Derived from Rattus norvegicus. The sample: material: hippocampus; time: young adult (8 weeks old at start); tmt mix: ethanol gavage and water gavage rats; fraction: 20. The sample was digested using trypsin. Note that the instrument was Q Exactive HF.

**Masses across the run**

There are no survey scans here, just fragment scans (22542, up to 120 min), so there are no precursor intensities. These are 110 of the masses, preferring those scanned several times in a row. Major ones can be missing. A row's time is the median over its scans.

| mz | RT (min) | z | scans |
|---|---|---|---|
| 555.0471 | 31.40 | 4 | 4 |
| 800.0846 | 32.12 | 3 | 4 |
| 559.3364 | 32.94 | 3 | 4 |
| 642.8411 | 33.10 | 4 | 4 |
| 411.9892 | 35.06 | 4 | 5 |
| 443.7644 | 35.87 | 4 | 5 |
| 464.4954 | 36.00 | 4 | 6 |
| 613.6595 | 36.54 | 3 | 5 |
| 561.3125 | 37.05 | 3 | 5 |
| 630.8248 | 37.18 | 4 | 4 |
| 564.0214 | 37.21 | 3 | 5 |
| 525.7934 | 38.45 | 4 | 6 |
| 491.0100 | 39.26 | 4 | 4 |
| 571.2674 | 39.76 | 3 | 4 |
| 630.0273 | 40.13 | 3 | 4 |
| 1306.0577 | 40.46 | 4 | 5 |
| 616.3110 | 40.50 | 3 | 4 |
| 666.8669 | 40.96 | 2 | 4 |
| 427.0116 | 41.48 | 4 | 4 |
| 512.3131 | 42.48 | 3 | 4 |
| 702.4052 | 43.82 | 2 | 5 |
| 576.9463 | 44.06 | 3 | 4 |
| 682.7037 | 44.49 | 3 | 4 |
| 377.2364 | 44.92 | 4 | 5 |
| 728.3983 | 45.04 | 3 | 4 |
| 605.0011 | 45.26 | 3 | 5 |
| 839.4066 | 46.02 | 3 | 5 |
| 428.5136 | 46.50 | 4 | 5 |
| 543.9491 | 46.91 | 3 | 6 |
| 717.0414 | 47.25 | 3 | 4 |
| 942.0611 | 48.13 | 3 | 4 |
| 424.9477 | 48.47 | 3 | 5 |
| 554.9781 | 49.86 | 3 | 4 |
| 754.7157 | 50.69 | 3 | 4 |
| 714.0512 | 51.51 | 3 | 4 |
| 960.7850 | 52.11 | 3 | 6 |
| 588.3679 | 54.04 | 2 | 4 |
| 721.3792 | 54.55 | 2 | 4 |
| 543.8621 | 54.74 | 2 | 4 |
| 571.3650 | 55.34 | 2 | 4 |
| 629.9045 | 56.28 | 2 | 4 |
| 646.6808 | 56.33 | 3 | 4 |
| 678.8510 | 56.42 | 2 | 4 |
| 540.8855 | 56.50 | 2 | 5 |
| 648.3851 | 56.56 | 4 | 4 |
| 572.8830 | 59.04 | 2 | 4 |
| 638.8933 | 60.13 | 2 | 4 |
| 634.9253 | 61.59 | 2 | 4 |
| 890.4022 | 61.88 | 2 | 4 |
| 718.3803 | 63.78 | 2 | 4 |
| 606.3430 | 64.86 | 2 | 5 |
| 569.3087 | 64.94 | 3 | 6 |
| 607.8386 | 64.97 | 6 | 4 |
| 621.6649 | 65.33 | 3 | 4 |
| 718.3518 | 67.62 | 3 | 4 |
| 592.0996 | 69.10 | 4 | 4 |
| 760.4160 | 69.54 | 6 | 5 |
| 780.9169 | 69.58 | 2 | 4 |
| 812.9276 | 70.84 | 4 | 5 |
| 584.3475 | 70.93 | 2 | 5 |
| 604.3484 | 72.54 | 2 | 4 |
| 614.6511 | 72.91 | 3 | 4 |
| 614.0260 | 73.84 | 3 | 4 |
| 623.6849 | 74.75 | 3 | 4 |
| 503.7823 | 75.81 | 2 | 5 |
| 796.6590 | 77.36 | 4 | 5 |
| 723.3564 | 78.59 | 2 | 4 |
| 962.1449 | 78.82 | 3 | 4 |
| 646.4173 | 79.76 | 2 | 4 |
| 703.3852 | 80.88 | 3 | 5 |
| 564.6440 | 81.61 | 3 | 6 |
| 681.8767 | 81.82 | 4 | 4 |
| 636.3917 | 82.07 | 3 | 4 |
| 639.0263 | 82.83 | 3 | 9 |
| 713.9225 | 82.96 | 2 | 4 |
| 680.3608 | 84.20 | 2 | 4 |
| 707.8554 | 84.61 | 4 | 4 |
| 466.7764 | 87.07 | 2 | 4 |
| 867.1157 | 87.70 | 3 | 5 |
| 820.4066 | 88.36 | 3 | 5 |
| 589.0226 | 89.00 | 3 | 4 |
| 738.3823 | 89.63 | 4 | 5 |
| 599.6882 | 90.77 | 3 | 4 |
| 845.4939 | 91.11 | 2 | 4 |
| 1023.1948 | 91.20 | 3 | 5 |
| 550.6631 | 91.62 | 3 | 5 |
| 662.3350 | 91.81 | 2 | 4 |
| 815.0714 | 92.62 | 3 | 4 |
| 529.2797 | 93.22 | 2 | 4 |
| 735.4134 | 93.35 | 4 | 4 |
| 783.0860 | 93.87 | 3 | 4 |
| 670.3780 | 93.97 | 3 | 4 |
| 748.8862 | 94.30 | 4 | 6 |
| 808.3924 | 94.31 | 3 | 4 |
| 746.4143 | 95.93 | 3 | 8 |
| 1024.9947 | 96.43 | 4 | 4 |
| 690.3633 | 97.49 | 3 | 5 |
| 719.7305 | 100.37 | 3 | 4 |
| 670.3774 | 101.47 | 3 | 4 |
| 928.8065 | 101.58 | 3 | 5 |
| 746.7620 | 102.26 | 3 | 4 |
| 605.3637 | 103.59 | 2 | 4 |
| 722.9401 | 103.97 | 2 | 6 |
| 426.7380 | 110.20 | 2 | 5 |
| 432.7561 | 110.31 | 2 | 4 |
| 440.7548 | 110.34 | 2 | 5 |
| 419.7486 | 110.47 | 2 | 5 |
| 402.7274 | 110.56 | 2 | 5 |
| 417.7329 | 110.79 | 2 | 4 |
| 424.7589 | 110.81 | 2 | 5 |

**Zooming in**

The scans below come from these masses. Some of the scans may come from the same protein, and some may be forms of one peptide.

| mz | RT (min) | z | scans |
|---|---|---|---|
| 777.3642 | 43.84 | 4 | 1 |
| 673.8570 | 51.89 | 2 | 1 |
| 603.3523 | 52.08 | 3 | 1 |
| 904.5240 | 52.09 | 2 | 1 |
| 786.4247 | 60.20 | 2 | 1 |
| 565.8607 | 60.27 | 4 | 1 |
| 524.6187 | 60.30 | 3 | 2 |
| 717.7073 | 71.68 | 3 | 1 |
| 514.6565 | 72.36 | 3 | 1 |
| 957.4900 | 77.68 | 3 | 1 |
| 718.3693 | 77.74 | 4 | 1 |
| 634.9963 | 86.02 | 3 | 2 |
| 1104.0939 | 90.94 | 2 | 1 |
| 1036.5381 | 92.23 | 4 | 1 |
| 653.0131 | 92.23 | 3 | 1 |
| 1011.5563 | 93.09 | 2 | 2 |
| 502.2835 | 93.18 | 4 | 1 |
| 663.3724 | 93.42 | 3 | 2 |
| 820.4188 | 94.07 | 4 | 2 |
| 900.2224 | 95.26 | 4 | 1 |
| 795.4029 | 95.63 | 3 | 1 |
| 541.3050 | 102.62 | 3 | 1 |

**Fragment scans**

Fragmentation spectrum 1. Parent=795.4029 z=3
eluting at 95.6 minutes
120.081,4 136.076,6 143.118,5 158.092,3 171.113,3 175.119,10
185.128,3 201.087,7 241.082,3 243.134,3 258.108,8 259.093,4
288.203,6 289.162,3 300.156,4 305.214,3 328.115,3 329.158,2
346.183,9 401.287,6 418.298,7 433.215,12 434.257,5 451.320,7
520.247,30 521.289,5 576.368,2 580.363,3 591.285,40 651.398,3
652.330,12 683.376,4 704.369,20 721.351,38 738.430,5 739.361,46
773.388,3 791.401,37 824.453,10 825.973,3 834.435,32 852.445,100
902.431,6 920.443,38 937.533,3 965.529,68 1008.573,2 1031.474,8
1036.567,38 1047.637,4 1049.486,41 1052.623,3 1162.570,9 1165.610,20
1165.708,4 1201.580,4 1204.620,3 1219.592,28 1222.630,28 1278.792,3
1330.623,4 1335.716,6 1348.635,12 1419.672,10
Sequence: (+304.21)-ESMSLLAEGLEESLASSGGGR
Assignment confidence: firm
Protein: Nuclear pore complex protein Nup133 (Nup133, D3Z8B2)
Marked peaks: 143.12 int. GL-CO | 158.09 y1-NH3 | 171.11 int. GL | 175.12 y1 | 185.13 int. LA | 201.09 int. AE | 241.08 int. EE-H2O | 243.13 int. LE | 258.11 int. AEG | 259.09 int. EE | 289.16 y3 | 300.16 int. EGL | 305.21 tag ion | 329.16 y4-NH3 | 346.18 y4 | 433.22 y5 | 434.26 b1 | 520.25 y6 | 521.29 b2 | 591.29 y7 | 652.33 b3 | 704.37 y8 | 721.35 b4-H2O | 739.36 b4 | 773.39 y9-H2O | 791.40 y9 | 824.45 a5 | 834.44 b5-H2O | 852.45 b5 | 902.43 y10-H2O | 920.44 y10 | 937.53 a6 | 965.53 b6 | 1008.57 a7 | 1031.47 y11-H2O | 1036.57 b7 | 1049.49 y11 | 1162.57 y12 | 1165.61 b8 | 1201.58 y13-H2O | 1204.62 b9-H2O | 1219.59 y13 | 1222.63 b9 | 1330.62 y14-H2O | 1335.72 b10 | 1348.64 y14 | 1419.67 y15

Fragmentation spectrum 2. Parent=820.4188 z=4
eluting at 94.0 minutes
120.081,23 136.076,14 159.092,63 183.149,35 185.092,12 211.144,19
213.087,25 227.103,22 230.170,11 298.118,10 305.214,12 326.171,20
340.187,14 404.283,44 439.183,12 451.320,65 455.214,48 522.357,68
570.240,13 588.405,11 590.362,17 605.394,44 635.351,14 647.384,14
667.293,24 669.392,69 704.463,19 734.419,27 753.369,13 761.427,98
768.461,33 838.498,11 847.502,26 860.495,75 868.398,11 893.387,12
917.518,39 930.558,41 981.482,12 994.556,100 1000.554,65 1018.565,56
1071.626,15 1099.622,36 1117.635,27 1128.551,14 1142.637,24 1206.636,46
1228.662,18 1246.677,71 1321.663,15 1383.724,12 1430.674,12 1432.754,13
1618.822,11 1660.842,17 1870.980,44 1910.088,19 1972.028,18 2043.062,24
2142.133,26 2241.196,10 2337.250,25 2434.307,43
Sequence: (+304.21)-VWGNVGTVEWADPIEDPDPEVM(+15.99)AK(+304.21)
Assignment confidence: firm
Protein: Heterogeneous nuclear ribonucleoprotein Q (Syncrip, Q7TP47)
Marked peaks: 159.09 imm(W) | 183.15 int. PI-CO | 185.09 int. DP-CO | 211.14 int. PI | 213.09 int. DP | 227.10 int. PE | 305.21 tag ion | 326.17 int. DPI | 340.19 int. PIE | 404.28 b1 | 439.18 int. PDPE | 451.32 y1 | 455.21 int. DPIE | 522.36 y2 | 590.36 b2 | 605.39 y3-CH4SO | 647.38 b3 | 667.29 int. PIEDPD | 669.39 y3 | 704.46 y4-CH4SO | 761.43 b4 | 768.46 y4 | 860.50 b5 | 917.52 b6 | 930.56 y6-CH4SO | 994.56 y6 | 1000.55 b7-H2O | 1018.57 b7 | 1099.62 b8-H2O | 1117.64 b8 | 1142.64 y8-CH4SO | 1206.64 y8 | 1228.66 b9-H2O | 1246.68 b9 | 1321.66 y9 | 1432.75 b10 | 1618.82 b12 | 1660.84 y12

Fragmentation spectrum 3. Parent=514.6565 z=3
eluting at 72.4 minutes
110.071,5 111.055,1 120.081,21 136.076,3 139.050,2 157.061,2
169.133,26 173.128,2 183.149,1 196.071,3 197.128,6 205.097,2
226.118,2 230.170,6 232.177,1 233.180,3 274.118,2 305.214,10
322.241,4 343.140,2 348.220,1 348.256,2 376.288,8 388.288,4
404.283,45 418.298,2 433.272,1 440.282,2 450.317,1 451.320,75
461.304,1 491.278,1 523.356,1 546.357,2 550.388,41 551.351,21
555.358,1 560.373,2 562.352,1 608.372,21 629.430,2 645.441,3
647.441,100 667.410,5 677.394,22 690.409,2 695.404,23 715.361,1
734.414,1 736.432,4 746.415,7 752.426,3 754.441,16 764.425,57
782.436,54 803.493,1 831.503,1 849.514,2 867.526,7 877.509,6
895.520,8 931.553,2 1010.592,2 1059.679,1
Sequence: (+304.21)-VFGSSLPVK(+304.21)
Assignment confidence: firm
Protein: Nuclear pore complex protein Nup133 (Nup133, D3Z8B2)
Marked peaks: 120.08 imm(F) | 169.13 int. PV-CO | 197.13 int. PV | 205.10 int. FG | 305.21 tag ion | 376.29 a1 | 404.28 b1 | 451.32 y1 | 523.36 a2 | 550.39 y2 | 551.35 b2 | 608.37 b3 | 629.43 y3-H2O | 647.44 y3 | 667.41 a4 | 677.39 b4-H2O | 695.40 b4 | 754.44 a5 | 764.43 b5-H2O | 782.44 b5 | 867.53 a6 | 877.51 b6-H2O | 895.52 b6

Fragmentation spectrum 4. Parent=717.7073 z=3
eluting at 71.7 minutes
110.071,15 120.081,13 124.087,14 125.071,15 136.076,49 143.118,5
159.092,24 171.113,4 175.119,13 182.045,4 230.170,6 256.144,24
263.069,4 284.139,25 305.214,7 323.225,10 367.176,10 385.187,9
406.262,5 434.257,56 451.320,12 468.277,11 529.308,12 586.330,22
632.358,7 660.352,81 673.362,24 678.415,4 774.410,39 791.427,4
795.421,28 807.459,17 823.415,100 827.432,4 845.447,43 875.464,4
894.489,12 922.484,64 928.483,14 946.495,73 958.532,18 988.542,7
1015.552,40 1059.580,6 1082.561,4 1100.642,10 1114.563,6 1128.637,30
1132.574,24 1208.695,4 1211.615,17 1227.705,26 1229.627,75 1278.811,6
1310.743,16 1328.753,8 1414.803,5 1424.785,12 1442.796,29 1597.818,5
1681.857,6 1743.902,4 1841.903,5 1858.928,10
Sequence: (+304.21)-EPEYVPWTATSGPSGIR
Assignment confidence: firm
Protein: Nuclear pore complex protein Nup133 (Nup133, D3Z8B2)
Marked peaks: 136.08 imm(Y) | 143.12 int. GI-CO | 159.09 imm(W) | 171.11 int. GI | 175.12 y1 | 256.14 int. PW-CO | 284.14 int. PW | 305.21 tag ion | 367.18 int. PWT-H2O | 385.19 int. PWT | 406.26 a1 | 434.26 b1 | 529.31 y5 | 586.33 y6 | 632.36 a3 | 660.35 b3 | 673.36 y7 | 774.41 y8 | 795.42 a4 | 823.42 b4 | 827.43 y9-H2O | 845.45 y9 | 894.49 a5 | 922.48 b5 | 928.48 y10-H2O | 946.50 y10 | 1114.56 y11-H2O | 1132.57 y11 | 1211.62 y12-H2O | 1229.63 y12

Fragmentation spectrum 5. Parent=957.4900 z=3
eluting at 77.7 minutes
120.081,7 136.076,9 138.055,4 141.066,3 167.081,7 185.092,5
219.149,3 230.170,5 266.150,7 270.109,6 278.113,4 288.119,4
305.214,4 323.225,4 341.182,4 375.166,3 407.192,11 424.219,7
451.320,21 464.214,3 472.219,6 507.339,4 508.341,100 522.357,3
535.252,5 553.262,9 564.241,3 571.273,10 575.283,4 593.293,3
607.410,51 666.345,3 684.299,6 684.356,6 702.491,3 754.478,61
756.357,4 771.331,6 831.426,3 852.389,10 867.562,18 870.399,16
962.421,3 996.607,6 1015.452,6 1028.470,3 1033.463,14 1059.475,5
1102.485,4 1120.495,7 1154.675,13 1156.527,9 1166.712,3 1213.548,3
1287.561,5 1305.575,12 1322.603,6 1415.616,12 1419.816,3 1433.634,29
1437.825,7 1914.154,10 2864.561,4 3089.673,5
Sequence: YGGPPPDSVYSGQQPSVGTEIFVGK(+304.21)
Assignment confidence: firm
Protein: Heterogeneous nuclear ribonucleoprotein Q (Syncrip, Q7TP47)
Marked peaks: 120.08 imm(F) | 136.08 imm(Y) | 167.08 int. PS-H2O | 185.09 int. PS | 270.11 int. GTE-H2O | 278.11 b3 | 288.12 int. GTE | 305.21 tag ion | 341.18 int. PSVG | 375.17 b4 | 407.19 int. PPPD | 451.32 y1 | 472.22 b5 | 508.34 y2 | 571.27 int. PSVGTE | 593.29 int. PPPDSV | 607.41 y3 | 684.30 b7 | 754.48 y4 | 771.33 b8 | 852.39 b9-H2O | 867.56 y5 | 870.40 b9 | 996.61 y6 | 1015.45 b10-H2O | 1033.46 b10 | 1102.49 b11-H2O | 1120.50 b11 | 1154.68 y8 | 1287.56 b13-H2O | 1305.58 b13 | 1415.62 b14-H2O | 1419.82 y11-H2O | 1433.63 b14 | 1437.83 y11

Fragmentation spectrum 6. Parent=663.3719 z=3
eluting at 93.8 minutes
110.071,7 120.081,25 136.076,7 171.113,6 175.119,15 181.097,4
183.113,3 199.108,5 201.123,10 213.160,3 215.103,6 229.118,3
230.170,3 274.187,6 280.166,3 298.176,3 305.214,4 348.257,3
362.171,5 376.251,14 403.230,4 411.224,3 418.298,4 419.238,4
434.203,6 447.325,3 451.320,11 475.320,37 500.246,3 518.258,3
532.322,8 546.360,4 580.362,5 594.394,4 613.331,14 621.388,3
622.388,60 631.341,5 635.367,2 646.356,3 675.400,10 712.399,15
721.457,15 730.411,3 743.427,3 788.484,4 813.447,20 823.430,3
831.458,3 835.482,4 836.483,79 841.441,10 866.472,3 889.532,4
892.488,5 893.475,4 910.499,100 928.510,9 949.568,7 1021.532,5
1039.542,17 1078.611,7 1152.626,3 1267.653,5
Sequence: none found

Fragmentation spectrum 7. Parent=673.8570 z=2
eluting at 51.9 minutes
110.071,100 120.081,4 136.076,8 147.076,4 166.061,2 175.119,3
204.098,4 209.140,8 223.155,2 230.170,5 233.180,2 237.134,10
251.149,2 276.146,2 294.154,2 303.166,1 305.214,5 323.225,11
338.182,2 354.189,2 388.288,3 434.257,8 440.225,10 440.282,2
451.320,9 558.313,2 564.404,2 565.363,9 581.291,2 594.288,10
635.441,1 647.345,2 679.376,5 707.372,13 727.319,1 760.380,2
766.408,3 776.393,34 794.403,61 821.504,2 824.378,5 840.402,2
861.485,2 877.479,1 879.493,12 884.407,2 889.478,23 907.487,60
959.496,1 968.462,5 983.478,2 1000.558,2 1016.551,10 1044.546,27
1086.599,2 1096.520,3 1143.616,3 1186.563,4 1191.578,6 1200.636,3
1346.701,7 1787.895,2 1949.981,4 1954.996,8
Sequence: (+304.21)-EC(+57.02)ISIHVGQ
Assignment confidence: firm
Protein: Tubulin alpha-1A chain (Tuba1a, P68370) (or a close relative)
Marked peaks: 110.07 imm(H) | 147.08 y1 | 204.10 y2 | 209.14 int. HV-CO | 223.16 int. IH-CO | 237.13 int. HV | 251.15 int. IH | 294.15 int. HVG | 303.17 y3 | 305.21 tag ion | 338.18 int. SIH | 434.26 b1 | 440.23 y4 | 594.29 b2 | 679.38 a3 | 707.37 b3 | 766.41 a4 | 776.39 b4-H2O | 794.40 b4 | 879.49 a5 | 889.48 b5-H2O | 907.49 b5 | 1016.55 a6 | 1044.55 b6 | 1143.62 b7 | 1200.64 b8 | 1346.70 parent

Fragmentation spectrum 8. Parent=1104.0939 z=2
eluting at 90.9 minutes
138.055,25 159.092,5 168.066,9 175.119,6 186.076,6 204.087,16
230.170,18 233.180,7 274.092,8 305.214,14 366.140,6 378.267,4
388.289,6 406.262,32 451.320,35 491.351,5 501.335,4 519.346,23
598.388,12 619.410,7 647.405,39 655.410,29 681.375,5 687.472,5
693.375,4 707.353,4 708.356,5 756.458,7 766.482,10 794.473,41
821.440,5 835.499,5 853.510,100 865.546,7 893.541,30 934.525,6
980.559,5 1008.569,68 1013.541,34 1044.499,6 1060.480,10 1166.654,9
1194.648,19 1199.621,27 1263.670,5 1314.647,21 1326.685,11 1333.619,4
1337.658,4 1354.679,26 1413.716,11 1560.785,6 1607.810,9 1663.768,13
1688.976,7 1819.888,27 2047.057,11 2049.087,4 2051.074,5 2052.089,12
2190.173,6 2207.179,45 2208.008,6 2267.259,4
Sequence: (+304.21)-TIQFVDWC(+57.02)PTGFK(+304.21)
Assignment confidence: firm
Protein: Tubulin alpha-1A chain (Tuba1a, P68370) (or a close relative)
Marked peaks: 159.09 imm(W) | 305.21 tag ion | 378.27 a1 | 406.26 b1 | 451.32 y1 | 491.35 a2 | 501.34 b2-H2O | 519.35 b2 | 598.39 y2 | 619.41 a3 | 647.41 b3 | 655.41 y3 | 756.46 y4 | 766.48 a4 | 794.47 b4 | 835.50 y5-H2O | 853.51 y5 | 865.55 a5 | 893.54 b5 | 1008.57 b6 | 1013.54 y6 | 1166.65 a7 | 1194.65 b7 | 1199.62 y7 | 1314.65 y8 | 1326.69 a8 | 1337.66 b8-NH3 | 1354.68 b8 | 1413.72 y9 | 1560.79 y10 | 2207.18 parent

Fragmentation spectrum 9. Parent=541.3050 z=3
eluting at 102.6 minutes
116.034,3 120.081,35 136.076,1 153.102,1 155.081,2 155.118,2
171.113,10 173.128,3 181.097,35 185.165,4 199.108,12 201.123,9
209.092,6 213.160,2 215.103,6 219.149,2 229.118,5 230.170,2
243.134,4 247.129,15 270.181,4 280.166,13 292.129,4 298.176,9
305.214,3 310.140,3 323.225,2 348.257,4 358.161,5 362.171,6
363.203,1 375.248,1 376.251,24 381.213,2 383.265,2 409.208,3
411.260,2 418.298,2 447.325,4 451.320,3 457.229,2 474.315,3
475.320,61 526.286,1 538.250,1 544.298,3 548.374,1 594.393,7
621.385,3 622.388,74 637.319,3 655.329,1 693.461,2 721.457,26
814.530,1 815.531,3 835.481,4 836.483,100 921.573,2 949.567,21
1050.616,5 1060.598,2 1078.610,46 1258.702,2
Sequence: (+304.21)-AVFVDLEPTVID
Assignment confidence: firm
Protein: Tubulin alpha-1A chain (Tuba1a, P68370) (or a close relative)
Marked peaks: 116.03 y1-H2O | 120.08 imm(F) | 171.11 int. PT-CO | 173.13 int. TV-CO | 181.10 int. PT-H2O | 185.17 int. VI-CO | 199.11 int. PT | 201.12 int. TV | 213.16 int. VI | 215.10 int. VD | 229.12 y2-H2O | 243.13 int. LE | 247.13 y2 | 280.17 int. PTV-H2O | 298.18 int. PTV | 305.21 tag ion | 348.26 a1 | 358.16 int. DLE | 362.17 int. FVD | 376.25 b1 | 411.26 int. PTVI | 447.33 a2 | 457.23 int. VDLE | 475.32 b2 | 526.29 y5-H2O | 544.30 y5 | 594.39 a3 | 622.39 b3 | 655.33 y6-H2O | 693.46 a4 | 721.46 b4 | 836.48 b5 | 921.57 a6 | 949.57 b6 | 1050.62 a7 | 1060.60 b7-H2O | 1078.61 b7 | 1258.70 b9-H2O

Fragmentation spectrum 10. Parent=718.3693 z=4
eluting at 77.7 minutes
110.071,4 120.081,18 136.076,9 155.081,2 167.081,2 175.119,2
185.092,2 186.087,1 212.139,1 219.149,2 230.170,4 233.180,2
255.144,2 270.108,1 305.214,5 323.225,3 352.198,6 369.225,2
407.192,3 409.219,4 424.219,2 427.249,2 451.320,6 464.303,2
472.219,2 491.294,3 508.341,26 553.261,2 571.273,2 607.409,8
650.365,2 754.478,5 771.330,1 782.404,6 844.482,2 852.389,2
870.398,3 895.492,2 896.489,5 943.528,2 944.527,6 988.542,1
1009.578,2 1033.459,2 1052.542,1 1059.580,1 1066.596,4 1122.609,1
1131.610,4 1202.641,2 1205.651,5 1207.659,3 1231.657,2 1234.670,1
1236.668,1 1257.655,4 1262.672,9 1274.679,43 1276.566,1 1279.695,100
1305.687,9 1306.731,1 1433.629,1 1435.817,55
Same neutral mass as scan 5, in a different charge state and at about the same time. Recurring here: that scan's b8, b9, b10, b14, y1, y2, y3 and y4.
Sequence: YGGPPPDSVYSGQQPSVGTEIFVGK(+304.21)
Assignment confidence: good
Protein: Heterogeneous nuclear ribonucleoprotein Q (Syncrip, Q7TP47)
Marked peaks: 120.08 imm(F) | 136.08 imm(Y) | 305.21 tag ion | 407.19 int. PPPD | 451.32 y1 | 472.22 b5 | 508.34 y2 | 571.27 int. PSVGTE | 607.41 y3 | 754.48 y4 | 771.33 b8 | 852.39 b9-H2O | 870.40 b9 | 1033.46 b10 | 1433.63 b14

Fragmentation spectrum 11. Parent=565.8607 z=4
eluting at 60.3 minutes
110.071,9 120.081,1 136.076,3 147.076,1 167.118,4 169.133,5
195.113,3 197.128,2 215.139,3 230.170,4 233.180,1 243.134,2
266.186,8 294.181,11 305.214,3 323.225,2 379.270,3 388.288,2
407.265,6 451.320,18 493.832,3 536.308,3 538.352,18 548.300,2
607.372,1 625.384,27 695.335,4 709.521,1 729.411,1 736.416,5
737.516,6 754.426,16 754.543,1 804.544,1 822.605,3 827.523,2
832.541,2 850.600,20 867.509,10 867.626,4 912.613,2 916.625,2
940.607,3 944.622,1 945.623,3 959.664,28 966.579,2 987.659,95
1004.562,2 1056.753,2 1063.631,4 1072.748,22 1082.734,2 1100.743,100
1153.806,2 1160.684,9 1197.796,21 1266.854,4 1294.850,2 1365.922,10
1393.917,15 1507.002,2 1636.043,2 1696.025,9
Sequence: (+304.21)-K(+304.21)LHLPPVLESSK(+304.21)
Assignment confidence: firm
Protein: Family with sequence similarity 171, member A1 (Fam171a1, A0A8I6AEW7)
Marked peaks: 110.07 imm(H) | 167.12 int. PP-CO | 169.13 int. PV-CO | 195.11 int. PP | 197.13 int. PV | 215.14 int. LE-CO | 243.13 int. LE | 294.18 int. PPV | 305.21 tag ion | 407.27 int. LPPV | 451.32 y1 | 536.31 int. PPVLE | 538.35 y2 | 607.37 y3-H2O | 625.38 y3 | 709.52 a1 | 736.42 y4-H2O | 737.52 b1 | 754.43 y4 | 822.61 a2 | 850.60 b2 | 867.51 y5 | 959.66 a3 | 966.58 y6 | 987.66 b3 | 1063.63 y7 | 1072.75 a4 | 1082.73 b4-H2O | 1100.74 b4 | 1160.68 y8 | 1197.80 b5 | 1266.85 a6 | 1294.85 b6 | 1365.92 a7 | 1393.92 b7 | 1507.00 b8 | 1636.04 b9

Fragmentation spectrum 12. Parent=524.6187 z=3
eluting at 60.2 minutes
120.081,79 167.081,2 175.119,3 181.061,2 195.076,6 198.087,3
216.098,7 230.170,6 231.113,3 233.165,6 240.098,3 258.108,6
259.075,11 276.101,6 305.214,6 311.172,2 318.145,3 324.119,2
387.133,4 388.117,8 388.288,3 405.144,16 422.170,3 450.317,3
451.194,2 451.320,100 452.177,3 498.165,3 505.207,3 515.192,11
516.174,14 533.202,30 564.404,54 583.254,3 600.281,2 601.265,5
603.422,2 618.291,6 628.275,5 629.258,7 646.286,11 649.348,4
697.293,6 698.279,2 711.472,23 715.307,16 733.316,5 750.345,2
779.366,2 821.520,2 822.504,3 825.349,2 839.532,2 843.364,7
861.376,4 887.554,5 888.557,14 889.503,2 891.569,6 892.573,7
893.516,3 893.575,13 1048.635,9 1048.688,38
Sequence: QM(+15.99)EQISQFLK(+304.21)
Assignment confidence: firm
Protein: Transgelin-3 (Tagln3, P37805)
Marked peaks: 120.08 imm(F) | 198.09 int. SQ-H2O | 216.10 int. SQ | 240.10 int. EQ-H2O | 258.11 int. EQ | 259.08 b2-NH3 | 276.10 b2 | 305.21 tag ion | 387.13 b3-H2O | 388.12 b3-NH3 | 405.14 b3 | 451.32 y1 | 505.21 a4 | 515.19 b4-H2O | 516.17 b4-NH3 | 533.20 b4 | 564.40 y2 | 618.29 a5 | 628.28 b5-H2O | 629.26 b5-NH3 | 646.29 b5 | 711.47 y3 | 715.31 b6-H2O | 733.32 b6 | 821.52 y4-H2O | 822.50 y4-NH3 | 839.53 y4 | 843.36 b7-H2O | 861.38 b7

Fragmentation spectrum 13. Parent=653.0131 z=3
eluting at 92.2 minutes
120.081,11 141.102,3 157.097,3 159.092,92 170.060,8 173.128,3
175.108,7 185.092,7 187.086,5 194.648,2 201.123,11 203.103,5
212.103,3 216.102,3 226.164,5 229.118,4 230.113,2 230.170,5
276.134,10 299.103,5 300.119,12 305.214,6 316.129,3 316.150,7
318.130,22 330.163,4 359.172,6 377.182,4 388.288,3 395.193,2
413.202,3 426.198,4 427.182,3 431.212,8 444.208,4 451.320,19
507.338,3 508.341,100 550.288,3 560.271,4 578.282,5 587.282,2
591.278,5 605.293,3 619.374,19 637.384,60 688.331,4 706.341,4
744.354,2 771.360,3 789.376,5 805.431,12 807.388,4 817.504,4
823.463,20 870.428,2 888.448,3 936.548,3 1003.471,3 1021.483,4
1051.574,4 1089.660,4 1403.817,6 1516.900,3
Sequence: TTDIFQTVDLWEGK(+304.21)
Assignment confidence: firm
Protein: Transgelin-3 (Tagln3, P37805) (or a close relative)
Marked peaks: 120.08 imm(F) | 159.09 imm(W) | 173.13 int. TV-CO | 175.11 a2 | 185.09 b2-H2O | 201.12 int. TV | 203.10 b2 | 212.10 int. QT-H2O | 226.16 y1++ | 229.12 int. DI | 230.11 int. QT | 276.13 int. FQ | 300.12 b3-H2O | 305.21 tag ion | 316.13 int. WE | 316.15 int. TVD | 318.13 b3 | 359.17 int. FQT-H2O | 377.18 int. FQT | 413.20 b4-H2O | 431.21 b4 | 444.21 int. QTVD | 451.32 y1 | 508.34 y2 | 550.29 a5 | 560.27 b5-H2O | 578.28 b5 | 619.37 y3-H2O | 637.38 y3 | 688.33 b6-H2O | 706.34 b6 | 789.38 b7-H2O | 807.39 b7 | 823.46 y4 | 888.45 b8-H2O | 936.55 y5 | 1003.47 b9-H2O | 1021.48 b9 | 1051.57 y6

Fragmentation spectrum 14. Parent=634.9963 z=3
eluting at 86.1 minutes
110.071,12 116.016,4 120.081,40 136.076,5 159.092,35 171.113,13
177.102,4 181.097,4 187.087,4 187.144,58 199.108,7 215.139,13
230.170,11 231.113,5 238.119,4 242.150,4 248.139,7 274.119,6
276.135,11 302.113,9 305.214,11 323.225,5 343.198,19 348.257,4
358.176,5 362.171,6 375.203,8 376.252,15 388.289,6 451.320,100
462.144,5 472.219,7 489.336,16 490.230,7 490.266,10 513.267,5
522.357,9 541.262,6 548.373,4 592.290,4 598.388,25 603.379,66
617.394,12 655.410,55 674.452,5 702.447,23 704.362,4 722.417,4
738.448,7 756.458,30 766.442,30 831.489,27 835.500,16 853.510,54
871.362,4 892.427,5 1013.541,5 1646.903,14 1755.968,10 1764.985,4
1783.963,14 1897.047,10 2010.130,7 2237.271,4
Against scan 8, this peptide measures about 304.21 Da lighter. Recurring here: scan 8's y1, y2, y3, y4, y5 and y6. Shifted by that mass: that scan's b2 to 215.14, b3 to 343.20, b4 to 490.27, b6 to 704.36.
Sequence: TIQFVDWC(+57.02)PTGFK(+304.21)
Assignment confidence: firm
Protein: Tubulin alpha-1A chain (Tuba1a, P68370) (or a close relative)
Marked peaks: 120.08 imm(F) | 159.09 imm(W) | 171.11 int. PT-CO | 181.10 int. PT-H2O | 187.14 a2 | 199.11 int. PT | 215.14 b2 | 242.15 int. IQ | 248.14 int. QF-CO | 274.12 int. DW-CO | 276.14 int. QF | 302.11 int. DW | 305.21 tag ion | 343.20 b3 | 362.17 int. FVD | 375.20 int. QFV | 451.32 y1 | 462.14 int. DWC(+57.02) | 490.23 int. QFVD | 490.27 b4 | 598.39 y2 | 655.41 y3 | 704.36 b6 | 738.45 y4-H2O | 756.46 y4 | 835.50 y5-H2O | 853.51 y5 | 1013.54 y6

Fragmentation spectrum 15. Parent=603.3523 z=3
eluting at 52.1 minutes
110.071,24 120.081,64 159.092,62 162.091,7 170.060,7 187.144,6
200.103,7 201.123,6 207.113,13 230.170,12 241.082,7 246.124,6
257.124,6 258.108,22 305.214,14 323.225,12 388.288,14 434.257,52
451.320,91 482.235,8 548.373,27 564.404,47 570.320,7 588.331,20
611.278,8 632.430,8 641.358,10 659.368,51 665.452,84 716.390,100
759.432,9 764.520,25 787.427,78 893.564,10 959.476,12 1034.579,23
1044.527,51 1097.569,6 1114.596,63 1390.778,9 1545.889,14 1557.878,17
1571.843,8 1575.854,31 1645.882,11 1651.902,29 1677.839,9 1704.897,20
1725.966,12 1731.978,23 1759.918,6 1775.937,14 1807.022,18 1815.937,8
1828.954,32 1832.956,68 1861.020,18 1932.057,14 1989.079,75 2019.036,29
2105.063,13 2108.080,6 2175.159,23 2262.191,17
Sequence: (+304.21)-EPGAGAQEVTLK(+304.21)
Assignment confidence: firm
Protein: Family with sequence similarity 171, member A1 (Fam171a1, A0A8I6AEW7)
Marked peaks: 200.10 int. AGA | 257.12 int. GAQ | 305.21 tag ion | 434.26 b1 | 451.32 y1 | 482.24 int. PGAGAQ | 564.40 y2 | 570.32 b3-H2O | 588.33 b3 | 641.36 b4-H2O | 659.37 b4 | 665.45 y3 | 716.39 b5 | 759.43 a6 | 764.52 y4 | 787.43 b6 | 893.56 y5 | 1044.53 b8

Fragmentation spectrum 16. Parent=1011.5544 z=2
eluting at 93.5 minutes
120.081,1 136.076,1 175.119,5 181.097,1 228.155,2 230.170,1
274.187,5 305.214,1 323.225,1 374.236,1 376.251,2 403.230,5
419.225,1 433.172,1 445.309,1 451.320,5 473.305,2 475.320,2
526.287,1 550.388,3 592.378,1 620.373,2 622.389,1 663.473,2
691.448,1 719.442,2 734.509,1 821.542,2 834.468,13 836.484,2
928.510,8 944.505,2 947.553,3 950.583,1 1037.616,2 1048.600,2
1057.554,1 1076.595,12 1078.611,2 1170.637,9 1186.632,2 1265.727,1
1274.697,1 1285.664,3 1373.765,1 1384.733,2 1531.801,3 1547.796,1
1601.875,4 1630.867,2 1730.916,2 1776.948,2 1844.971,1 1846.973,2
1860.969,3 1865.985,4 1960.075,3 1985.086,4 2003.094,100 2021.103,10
Sequence: no peptide assigned

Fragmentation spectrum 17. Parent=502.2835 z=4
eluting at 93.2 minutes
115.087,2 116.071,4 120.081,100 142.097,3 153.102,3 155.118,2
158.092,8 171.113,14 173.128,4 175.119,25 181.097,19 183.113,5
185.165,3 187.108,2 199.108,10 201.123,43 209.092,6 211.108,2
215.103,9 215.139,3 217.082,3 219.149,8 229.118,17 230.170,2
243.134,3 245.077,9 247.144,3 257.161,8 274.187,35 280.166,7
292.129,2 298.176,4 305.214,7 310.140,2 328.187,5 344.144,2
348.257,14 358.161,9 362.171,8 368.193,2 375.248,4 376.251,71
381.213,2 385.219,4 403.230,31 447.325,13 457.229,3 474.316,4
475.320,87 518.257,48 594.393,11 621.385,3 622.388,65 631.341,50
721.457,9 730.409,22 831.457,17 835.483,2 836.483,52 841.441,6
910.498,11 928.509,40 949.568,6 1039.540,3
Against scan 9, this peptide measures about 384.21 Da heavier. Recurring here: that scan's b1, b2, b3, b4, b5 and b6. Shifted by that mass: scan 9's y2 to 631.34 (y5 here), y5 to 928.51 (y8 here).
Sequence: (+304.21)-AVFVDLEPTVIDEVR
Assignment confidence: firm
Protein: Tubulin alpha-1A chain (Tuba1a, P68370) (or a close relative)
Marked peaks: 120.08 imm(F) | 158.09 y1-NH3 | 171.11 int. PT-CO | 173.13 int. TV-CO | 175.12 y1 | 181.10 int. PT-H2O | 183.11 int. TV-H2O | 187.11 int. VD-CO | 199.11 int. PT | 201.12 int. TV | 215.10 int. VD | 215.14 int. LE-CO | 217.08 int. DE-CO | 219.15 int. VF-CO | 229.12 int. DL | 243.13 int. LE | 245.08 int. DE | 247.14 int. VF | 257.16 y2-NH3 | 274.19 y2 | 280.17 int. PTV-H2O | 298.18 int. PTV | 305.21 tag ion | 328.19 int. VDL | 344.14 int. DEV | 348.26 a1 | 358.16 int. DLE | 362.17 int. FVD | 376.25 b1 | 385.22 y3-H2O | 403.23 y3 | 447.33 a2 | 457.23 int. VDLE | 475.32 b2 | 518.26 y4 | 594.39 a3 | 622.39 b3 | 631.34 y5 | 721.46 b4 | 730.41 y6 | 831.46 y7 | 836.48 b5 | 910.50 y8-H2O | 928.51 y8 | 949.57 b6 | 1039.54 y9-H2O

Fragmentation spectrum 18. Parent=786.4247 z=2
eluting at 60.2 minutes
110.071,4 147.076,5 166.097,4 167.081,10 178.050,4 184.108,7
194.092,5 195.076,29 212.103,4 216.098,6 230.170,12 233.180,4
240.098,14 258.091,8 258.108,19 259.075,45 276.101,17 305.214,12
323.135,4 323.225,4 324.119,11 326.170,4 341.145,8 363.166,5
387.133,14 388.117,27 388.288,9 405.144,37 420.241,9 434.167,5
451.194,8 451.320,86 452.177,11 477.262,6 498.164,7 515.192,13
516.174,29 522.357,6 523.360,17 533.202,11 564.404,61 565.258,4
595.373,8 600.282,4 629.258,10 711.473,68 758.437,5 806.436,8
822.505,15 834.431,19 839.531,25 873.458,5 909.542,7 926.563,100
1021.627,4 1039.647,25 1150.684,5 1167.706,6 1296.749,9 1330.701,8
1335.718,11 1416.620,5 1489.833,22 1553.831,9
The same neutral mass as scan 12, in a different charge state and at about the same time. Recurring here: scan 12's b2, b3, b4, y1, y2, y3 and y4.
Sequence: QM(+15.99)EQISQFLK(+304.21)
Assignment confidence: firm
Protein: Transgelin-3 (Tagln3, P37805)
Marked peaks: 212.10 b2-CH4SO | 216.10 int. SQ | 240.10 int. EQ-H2O | 258.09 b2-H2O | 258.11 int. EQ | 259.08 b2-NH3 | 276.10 b2 | 305.21 tag ion | 341.15 b3-CH4SO | 363.17 int. SQF | 387.13 b3-H2O | 388.12 b3-NH3 | 405.14 b3 | 451.32 y1 | 515.19 b4-H2O | 516.17 b4-NH3 | 533.20 b4 | 564.40 y2 | 629.26 b5-NH3 | 711.47 y3 | 822.51 y4-NH3 | 839.53 y4 | 909.54 y5-NH3 | 926.56 y5 | 1021.63 y6-H2O | 1039.65 y6 | 1150.68 y7-NH3 | 1167.71 y7 | 1296.75 y8

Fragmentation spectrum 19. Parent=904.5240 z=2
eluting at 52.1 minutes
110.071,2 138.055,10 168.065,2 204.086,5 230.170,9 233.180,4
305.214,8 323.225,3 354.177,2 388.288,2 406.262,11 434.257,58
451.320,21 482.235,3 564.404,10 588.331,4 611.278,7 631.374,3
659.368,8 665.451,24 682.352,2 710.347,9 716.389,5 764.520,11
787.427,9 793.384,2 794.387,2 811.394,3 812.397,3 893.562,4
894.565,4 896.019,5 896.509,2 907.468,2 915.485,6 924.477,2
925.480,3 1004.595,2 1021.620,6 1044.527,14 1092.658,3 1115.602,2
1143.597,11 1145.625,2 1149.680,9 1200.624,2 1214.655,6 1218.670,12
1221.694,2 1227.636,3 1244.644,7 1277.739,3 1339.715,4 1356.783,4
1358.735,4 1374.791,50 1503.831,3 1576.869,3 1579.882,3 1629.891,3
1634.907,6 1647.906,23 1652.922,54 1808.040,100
The same neutral mass as scan 15, in a different charge state and at about the same time. The peaks in common include scan 15's b5, b6, b8, y1, y2, y3, y4 and y5.
Sequence: (+304.21)-EPGAGAQEVTLK(+304.21)
Assignment confidence: firm
Protein: Family with sequence similarity 171, member A1 (Fam171a1, A0A8I6AEW7)
Marked peaks: 305.21 tag ion | 354.18 int. PGAGA | 406.26 a1 | 434.26 b1 | 451.32 y1 | 482.24 int. PGAGAQ | 564.40 y2 | 588.33 b3 | 631.37 a4 | 659.37 b4 | 665.45 y3 | 716.39 b5 | 764.52 y4 | 787.43 b6 | 893.56 y5 | 894.57 y5 isotope | 915.49 b7 | 1004.60 y6-NH3 | 1021.62 y6 | 1044.53 b8 | 1092.66 y7 | 1115.60 a9 | 1143.60 b9 | 1149.68 y8 | 1244.64 b10 | 1277.74 y10 | 1339.72 b11-H2O | 1356.78 y11-H2O | 1374.79 y11 | 1808.04 parent

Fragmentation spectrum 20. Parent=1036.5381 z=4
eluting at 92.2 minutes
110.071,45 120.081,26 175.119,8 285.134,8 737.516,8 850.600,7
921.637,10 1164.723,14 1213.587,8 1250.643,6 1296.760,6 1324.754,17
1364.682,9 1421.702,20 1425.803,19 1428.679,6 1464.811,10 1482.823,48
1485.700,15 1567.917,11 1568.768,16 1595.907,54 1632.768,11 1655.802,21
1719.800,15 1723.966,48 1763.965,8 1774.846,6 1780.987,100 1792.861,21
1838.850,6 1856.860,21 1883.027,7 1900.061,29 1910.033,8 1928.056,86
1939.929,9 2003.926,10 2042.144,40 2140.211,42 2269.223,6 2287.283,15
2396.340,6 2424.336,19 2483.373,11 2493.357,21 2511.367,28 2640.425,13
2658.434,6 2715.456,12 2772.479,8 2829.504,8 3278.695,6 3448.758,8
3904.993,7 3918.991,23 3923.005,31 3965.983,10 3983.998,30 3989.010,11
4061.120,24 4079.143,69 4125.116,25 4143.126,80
Sequence: (+304.21)-K(+304.21)LADQC(+57.02)TGLQGFLVFHSFGGGTGSGFTSLLM(+15.99)ER
Assignment confidence: firm
Protein: Tubulin alpha-1A chain (Tuba1a, P68370) (or a close relative)
Marked peaks: 110.07 imm(H) | 120.08 imm(F) | 175.12 y1 | 285.13 int. FH | 737.52 b1 | 850.60 b2 | 921.64 b3 | 1164.72 b5 | 1213.59 y11 | 1250.64 y12-CH4SO | 1296.76 a6 | 1324.75 b6 | 1364.68 y14-CH4SO | 1421.70 y15-CH4SO | 1425.80 b7 | 1428.68 y14 | 1464.81 b8-H2O | 1482.82 b8 | 1485.70 y15 | 1567.92 a9 | 1568.77 y16-CH4SO | 1595.91 b9 | 1632.77 y16 | 1655.80 y17-CH4SO | 1719.80 y17 | 1723.97 b10 | 1763.97 b11-NH3 | 1780.99 b11 | 1792.86 y18-CH4SO | 1838.85 y18-H2O | 1856.86 y18 | 1900.06 a12 | 1910.03 b12-H2O | 1928.06 b12 | 1939.93 y19-CH4SO | 2003.93 y19 | 2140.21 b14 | 2287.28 b15 | 2396.34 a16 | 2424.34 b16 | 2483.37 a17 | 2493.36 b17-H2O | 2511.37 b17 | 2640.43 b18-H2O | 2658.43 b18 | 2715.46 b19 | 2772.48 b20 | 2829.50 b21 | 3278.70 b26 | 3448.76 b28-H2O | 4143.13 parent

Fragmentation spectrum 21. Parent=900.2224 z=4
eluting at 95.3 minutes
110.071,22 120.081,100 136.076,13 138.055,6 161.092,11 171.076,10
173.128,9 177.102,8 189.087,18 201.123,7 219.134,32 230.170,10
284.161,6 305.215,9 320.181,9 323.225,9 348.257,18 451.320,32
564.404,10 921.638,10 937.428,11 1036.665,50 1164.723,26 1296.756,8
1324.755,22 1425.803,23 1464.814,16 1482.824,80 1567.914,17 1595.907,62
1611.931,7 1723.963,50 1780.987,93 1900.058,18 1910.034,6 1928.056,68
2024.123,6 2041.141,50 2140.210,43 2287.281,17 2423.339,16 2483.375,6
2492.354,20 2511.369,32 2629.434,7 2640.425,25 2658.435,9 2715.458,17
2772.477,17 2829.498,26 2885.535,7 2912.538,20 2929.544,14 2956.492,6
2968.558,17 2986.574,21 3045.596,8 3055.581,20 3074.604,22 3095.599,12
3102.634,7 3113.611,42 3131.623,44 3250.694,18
Compared with scan 20, this peptide measures about 545.26 Da lighter. Recurring here: scan 20's b12, b14, b15, b17, b18, b19, b20 and b21.
Sequence: (+304.21)-K(+304.21)LADQC(+57.02)TGLQGFLVFHSFGGGTGSGFTSL
Assignment confidence: firm
Protein: Tubulin alpha-1A chain (Tuba1a, P68370) (or a close relative)
Marked peaks: 110.07 imm(H) | 120.08 imm(F) | 161.09 int. TS-CO | 171.08 int. TS-H2O | 189.09 int. TS | 201.12 y2-H2O | 219.13 y2 | 305.22 tag ion | 320.18 y3 | 921.64 b3 | 1036.67 b4 | 1164.72 b5 | 1296.76 a6 | 1324.76 b6 | 1425.80 b7 | 1464.81 b8-H2O | 1482.82 b8 | 1567.91 a9 | 1595.91 b9 | 1723.96 b10 | 1780.99 b11 | 1900.06 a12 | 1910.03 b12-H2O | 1928.06 b12 | 2024.12 b13-NH3 | 2041.14 b13 | 2140.21 b14 | 2287.28 b15 | 2483.38 a17 | 2511.37 b17 | 2640.43 b18-H2O | 2658.44 b18 | 2715.46 b19 | 2772.48 b20 | 2829.50 b21 | 2912.54 b22-H2O | 3074.60 b24 | 3113.61 b25-H2O | 3131.62 b25

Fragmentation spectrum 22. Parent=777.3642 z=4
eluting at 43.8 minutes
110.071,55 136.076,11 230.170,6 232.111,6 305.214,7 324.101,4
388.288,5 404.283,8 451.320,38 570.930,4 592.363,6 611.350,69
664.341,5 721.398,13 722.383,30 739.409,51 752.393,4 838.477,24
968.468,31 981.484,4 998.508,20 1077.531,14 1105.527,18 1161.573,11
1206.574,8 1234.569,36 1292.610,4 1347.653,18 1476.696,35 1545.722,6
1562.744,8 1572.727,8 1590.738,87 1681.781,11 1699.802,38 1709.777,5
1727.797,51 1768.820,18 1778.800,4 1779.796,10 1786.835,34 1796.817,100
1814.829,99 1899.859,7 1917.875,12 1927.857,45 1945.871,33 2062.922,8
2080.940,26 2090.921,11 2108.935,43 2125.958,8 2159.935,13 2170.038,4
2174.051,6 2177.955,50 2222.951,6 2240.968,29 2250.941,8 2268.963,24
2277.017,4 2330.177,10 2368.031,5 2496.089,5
Sequence: (+304.21)-VSTC(+57.02)TDHELENHSMYC(+57.02)VQC(+57.02)K(+304.21)
Assignment confidence: firm
Protein: Tripartite motif-containing 9 (Trim9, A0A8I5XWL7)
Marked peaks: 110.07 imm(H) | 136.08 imm(Y) | 305.21 tag ion | 324.10 int. YC(+57.02) | 404.28 b1 | 451.32 y1 | 592.36 b3 | 611.35 y2 | 721.40 y3-H2O | 722.38 y3-NH3 | 739.41 y3 | 752.39 b4 | 838.48 y4 | 968.47 b6 | 981.48 y5-NH3 | 998.51 y5 | 1077.53 a7 | 1105.53 b7 | 1161.57 y6 | 1206.57 a8 | 1234.57 b8 | 1292.61 y7 | 1347.65 b9 | 1476.70 b10 | 1562.74 a11 | 1572.73 b11-H2O | 1590.74 b11 | 1699.80 a12 | 1709.78 b12-H2O | 1727.80 b12 | 1786.84 a13 | 1796.82 b13-H2O | 1814.83 b13 | 1917.88 a14 | 1927.86 b14-H2O | 1945.87 b14 | 2080.94 a15 | 2090.92 b15-H2O | 2108.94 b15 | 2240.97 a16 | 2250.94 b16-H2O | 2268.96 b16 | 2368.03 b17 | 2496.09 b18

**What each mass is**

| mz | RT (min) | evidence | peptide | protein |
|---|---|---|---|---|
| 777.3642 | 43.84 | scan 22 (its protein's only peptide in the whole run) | (+304.21)-VSTC(+57.02)TDHELENHSMYC(+57.02)VQC(+57.02)K(+304.21) | Trim9 (rests on one peptide) |
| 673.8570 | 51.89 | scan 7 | (+304.21)-EC(+57.02)ISIHVGQ | Tuba1a (or a close relative) |
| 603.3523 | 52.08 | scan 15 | (+304.21)-EPGAGAQEVTLK(+304.21) | Fam171a1 |
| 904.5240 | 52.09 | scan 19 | (+304.21)-EPGAGAQEVTLK(+304.21) | Fam171a1 |
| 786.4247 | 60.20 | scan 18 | QM(+15.99)EQISQFLK(+304.21) | Tagln3 |
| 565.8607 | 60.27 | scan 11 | (+304.21)-K(+304.21)LHLPPVLESSK(+304.21) | Fam171a1 |
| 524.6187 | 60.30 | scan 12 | QM(+15.99)EQISQFLK(+304.21) | Tagln3 |
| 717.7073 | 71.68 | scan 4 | (+304.21)-EPEYVPWTATSGPSGIR | Nup133 |
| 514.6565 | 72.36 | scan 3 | (+304.21)-VFGSSLPVK(+304.21) | Nup133 |
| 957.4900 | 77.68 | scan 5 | YGGPPPDSVYSGQQPSVGTEIFVGK(+304.21) | Syncrip |
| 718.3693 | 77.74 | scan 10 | YGGPPPDSVYSGQQPSVGTEIFVGK(+304.21) | Syncrip |
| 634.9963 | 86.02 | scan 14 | TIQFVDWC(+57.02)PTGFK(+304.21) | Tuba1a (or a close relative) |
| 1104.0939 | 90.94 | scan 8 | (+304.21)-TIQFVDWC(+57.02)PTGFK(+304.21) | Tuba1a (or a close relative) |
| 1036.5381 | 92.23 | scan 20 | (+304.21)-K(+304.21)LADQC(+57.02)TGLQGFLVFHSFGGGTGSGFTSLLM(+15.99)ER | Tuba1a (or a close relative) |
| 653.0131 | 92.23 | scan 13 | TTDIFQTVDLWEGK(+304.21) | Tagln3 (or a close relative) |
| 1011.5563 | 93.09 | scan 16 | not assigned | - |
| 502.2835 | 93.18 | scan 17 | (+304.21)-AVFVDLEPTVIDEVR | Tuba1a (or a close relative) |
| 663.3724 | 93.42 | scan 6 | not assigned | - |
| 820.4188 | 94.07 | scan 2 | (+304.21)-VWGNVGTVEWADPIEDPDPEVM(+15.99)AK(+304.21) | Syncrip |
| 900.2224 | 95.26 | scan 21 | (+304.21)-K(+304.21)LADQC(+57.02)TGLQGFLVFHSFGGGTGSGFTSL | Tuba1a (or a close relative) |
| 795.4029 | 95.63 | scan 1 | (+304.21)-ESMSLLAEGLEESLASSGGGR | Nup133 |
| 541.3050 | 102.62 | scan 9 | (+304.21)-AVFVDLEPTVID | Tuba1a (or a close relative) |

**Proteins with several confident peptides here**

- Scans 1, 3 and 4: 3 peptides of Nuclear pore complex protein Nup133 (Nup133, D3Z8B2). These scans cover residues 82-90, 476-496 and 757-773 of its 1154 residues.
- Scans 2, 5 and 10: 2 peptides of Heterogeneous nuclear ribonucleoprotein Q (Syncrip, Q7TP47). These scans cover residues 54-78 and 223-246 of its 533 residues.
- Scans 7, 8, 9, 14, 17, 20 and 21: 6 peptides of Tubulin alpha-1A chain (Tuba1a, P68370). These scans cover residues 3-11, 65-79, 124-156 and 340-352 of its 451 residues. Each could also come from a close relative.
- Scans 11, 15 and 19: 2 peptides of Family with sequence similarity 171, member A1 (Fam171a1, A0A8I6AEW7). These scans cover residues 26-37 and 341-352 of its 893 residues.
- Scans 12, 13 and 18: 2 peptides of Transgelin-3 (Tagln3, P37805). These scans cover residues 89-98 and 107-120 of its 199 residues. 1 of the peptides could also come from a close relative.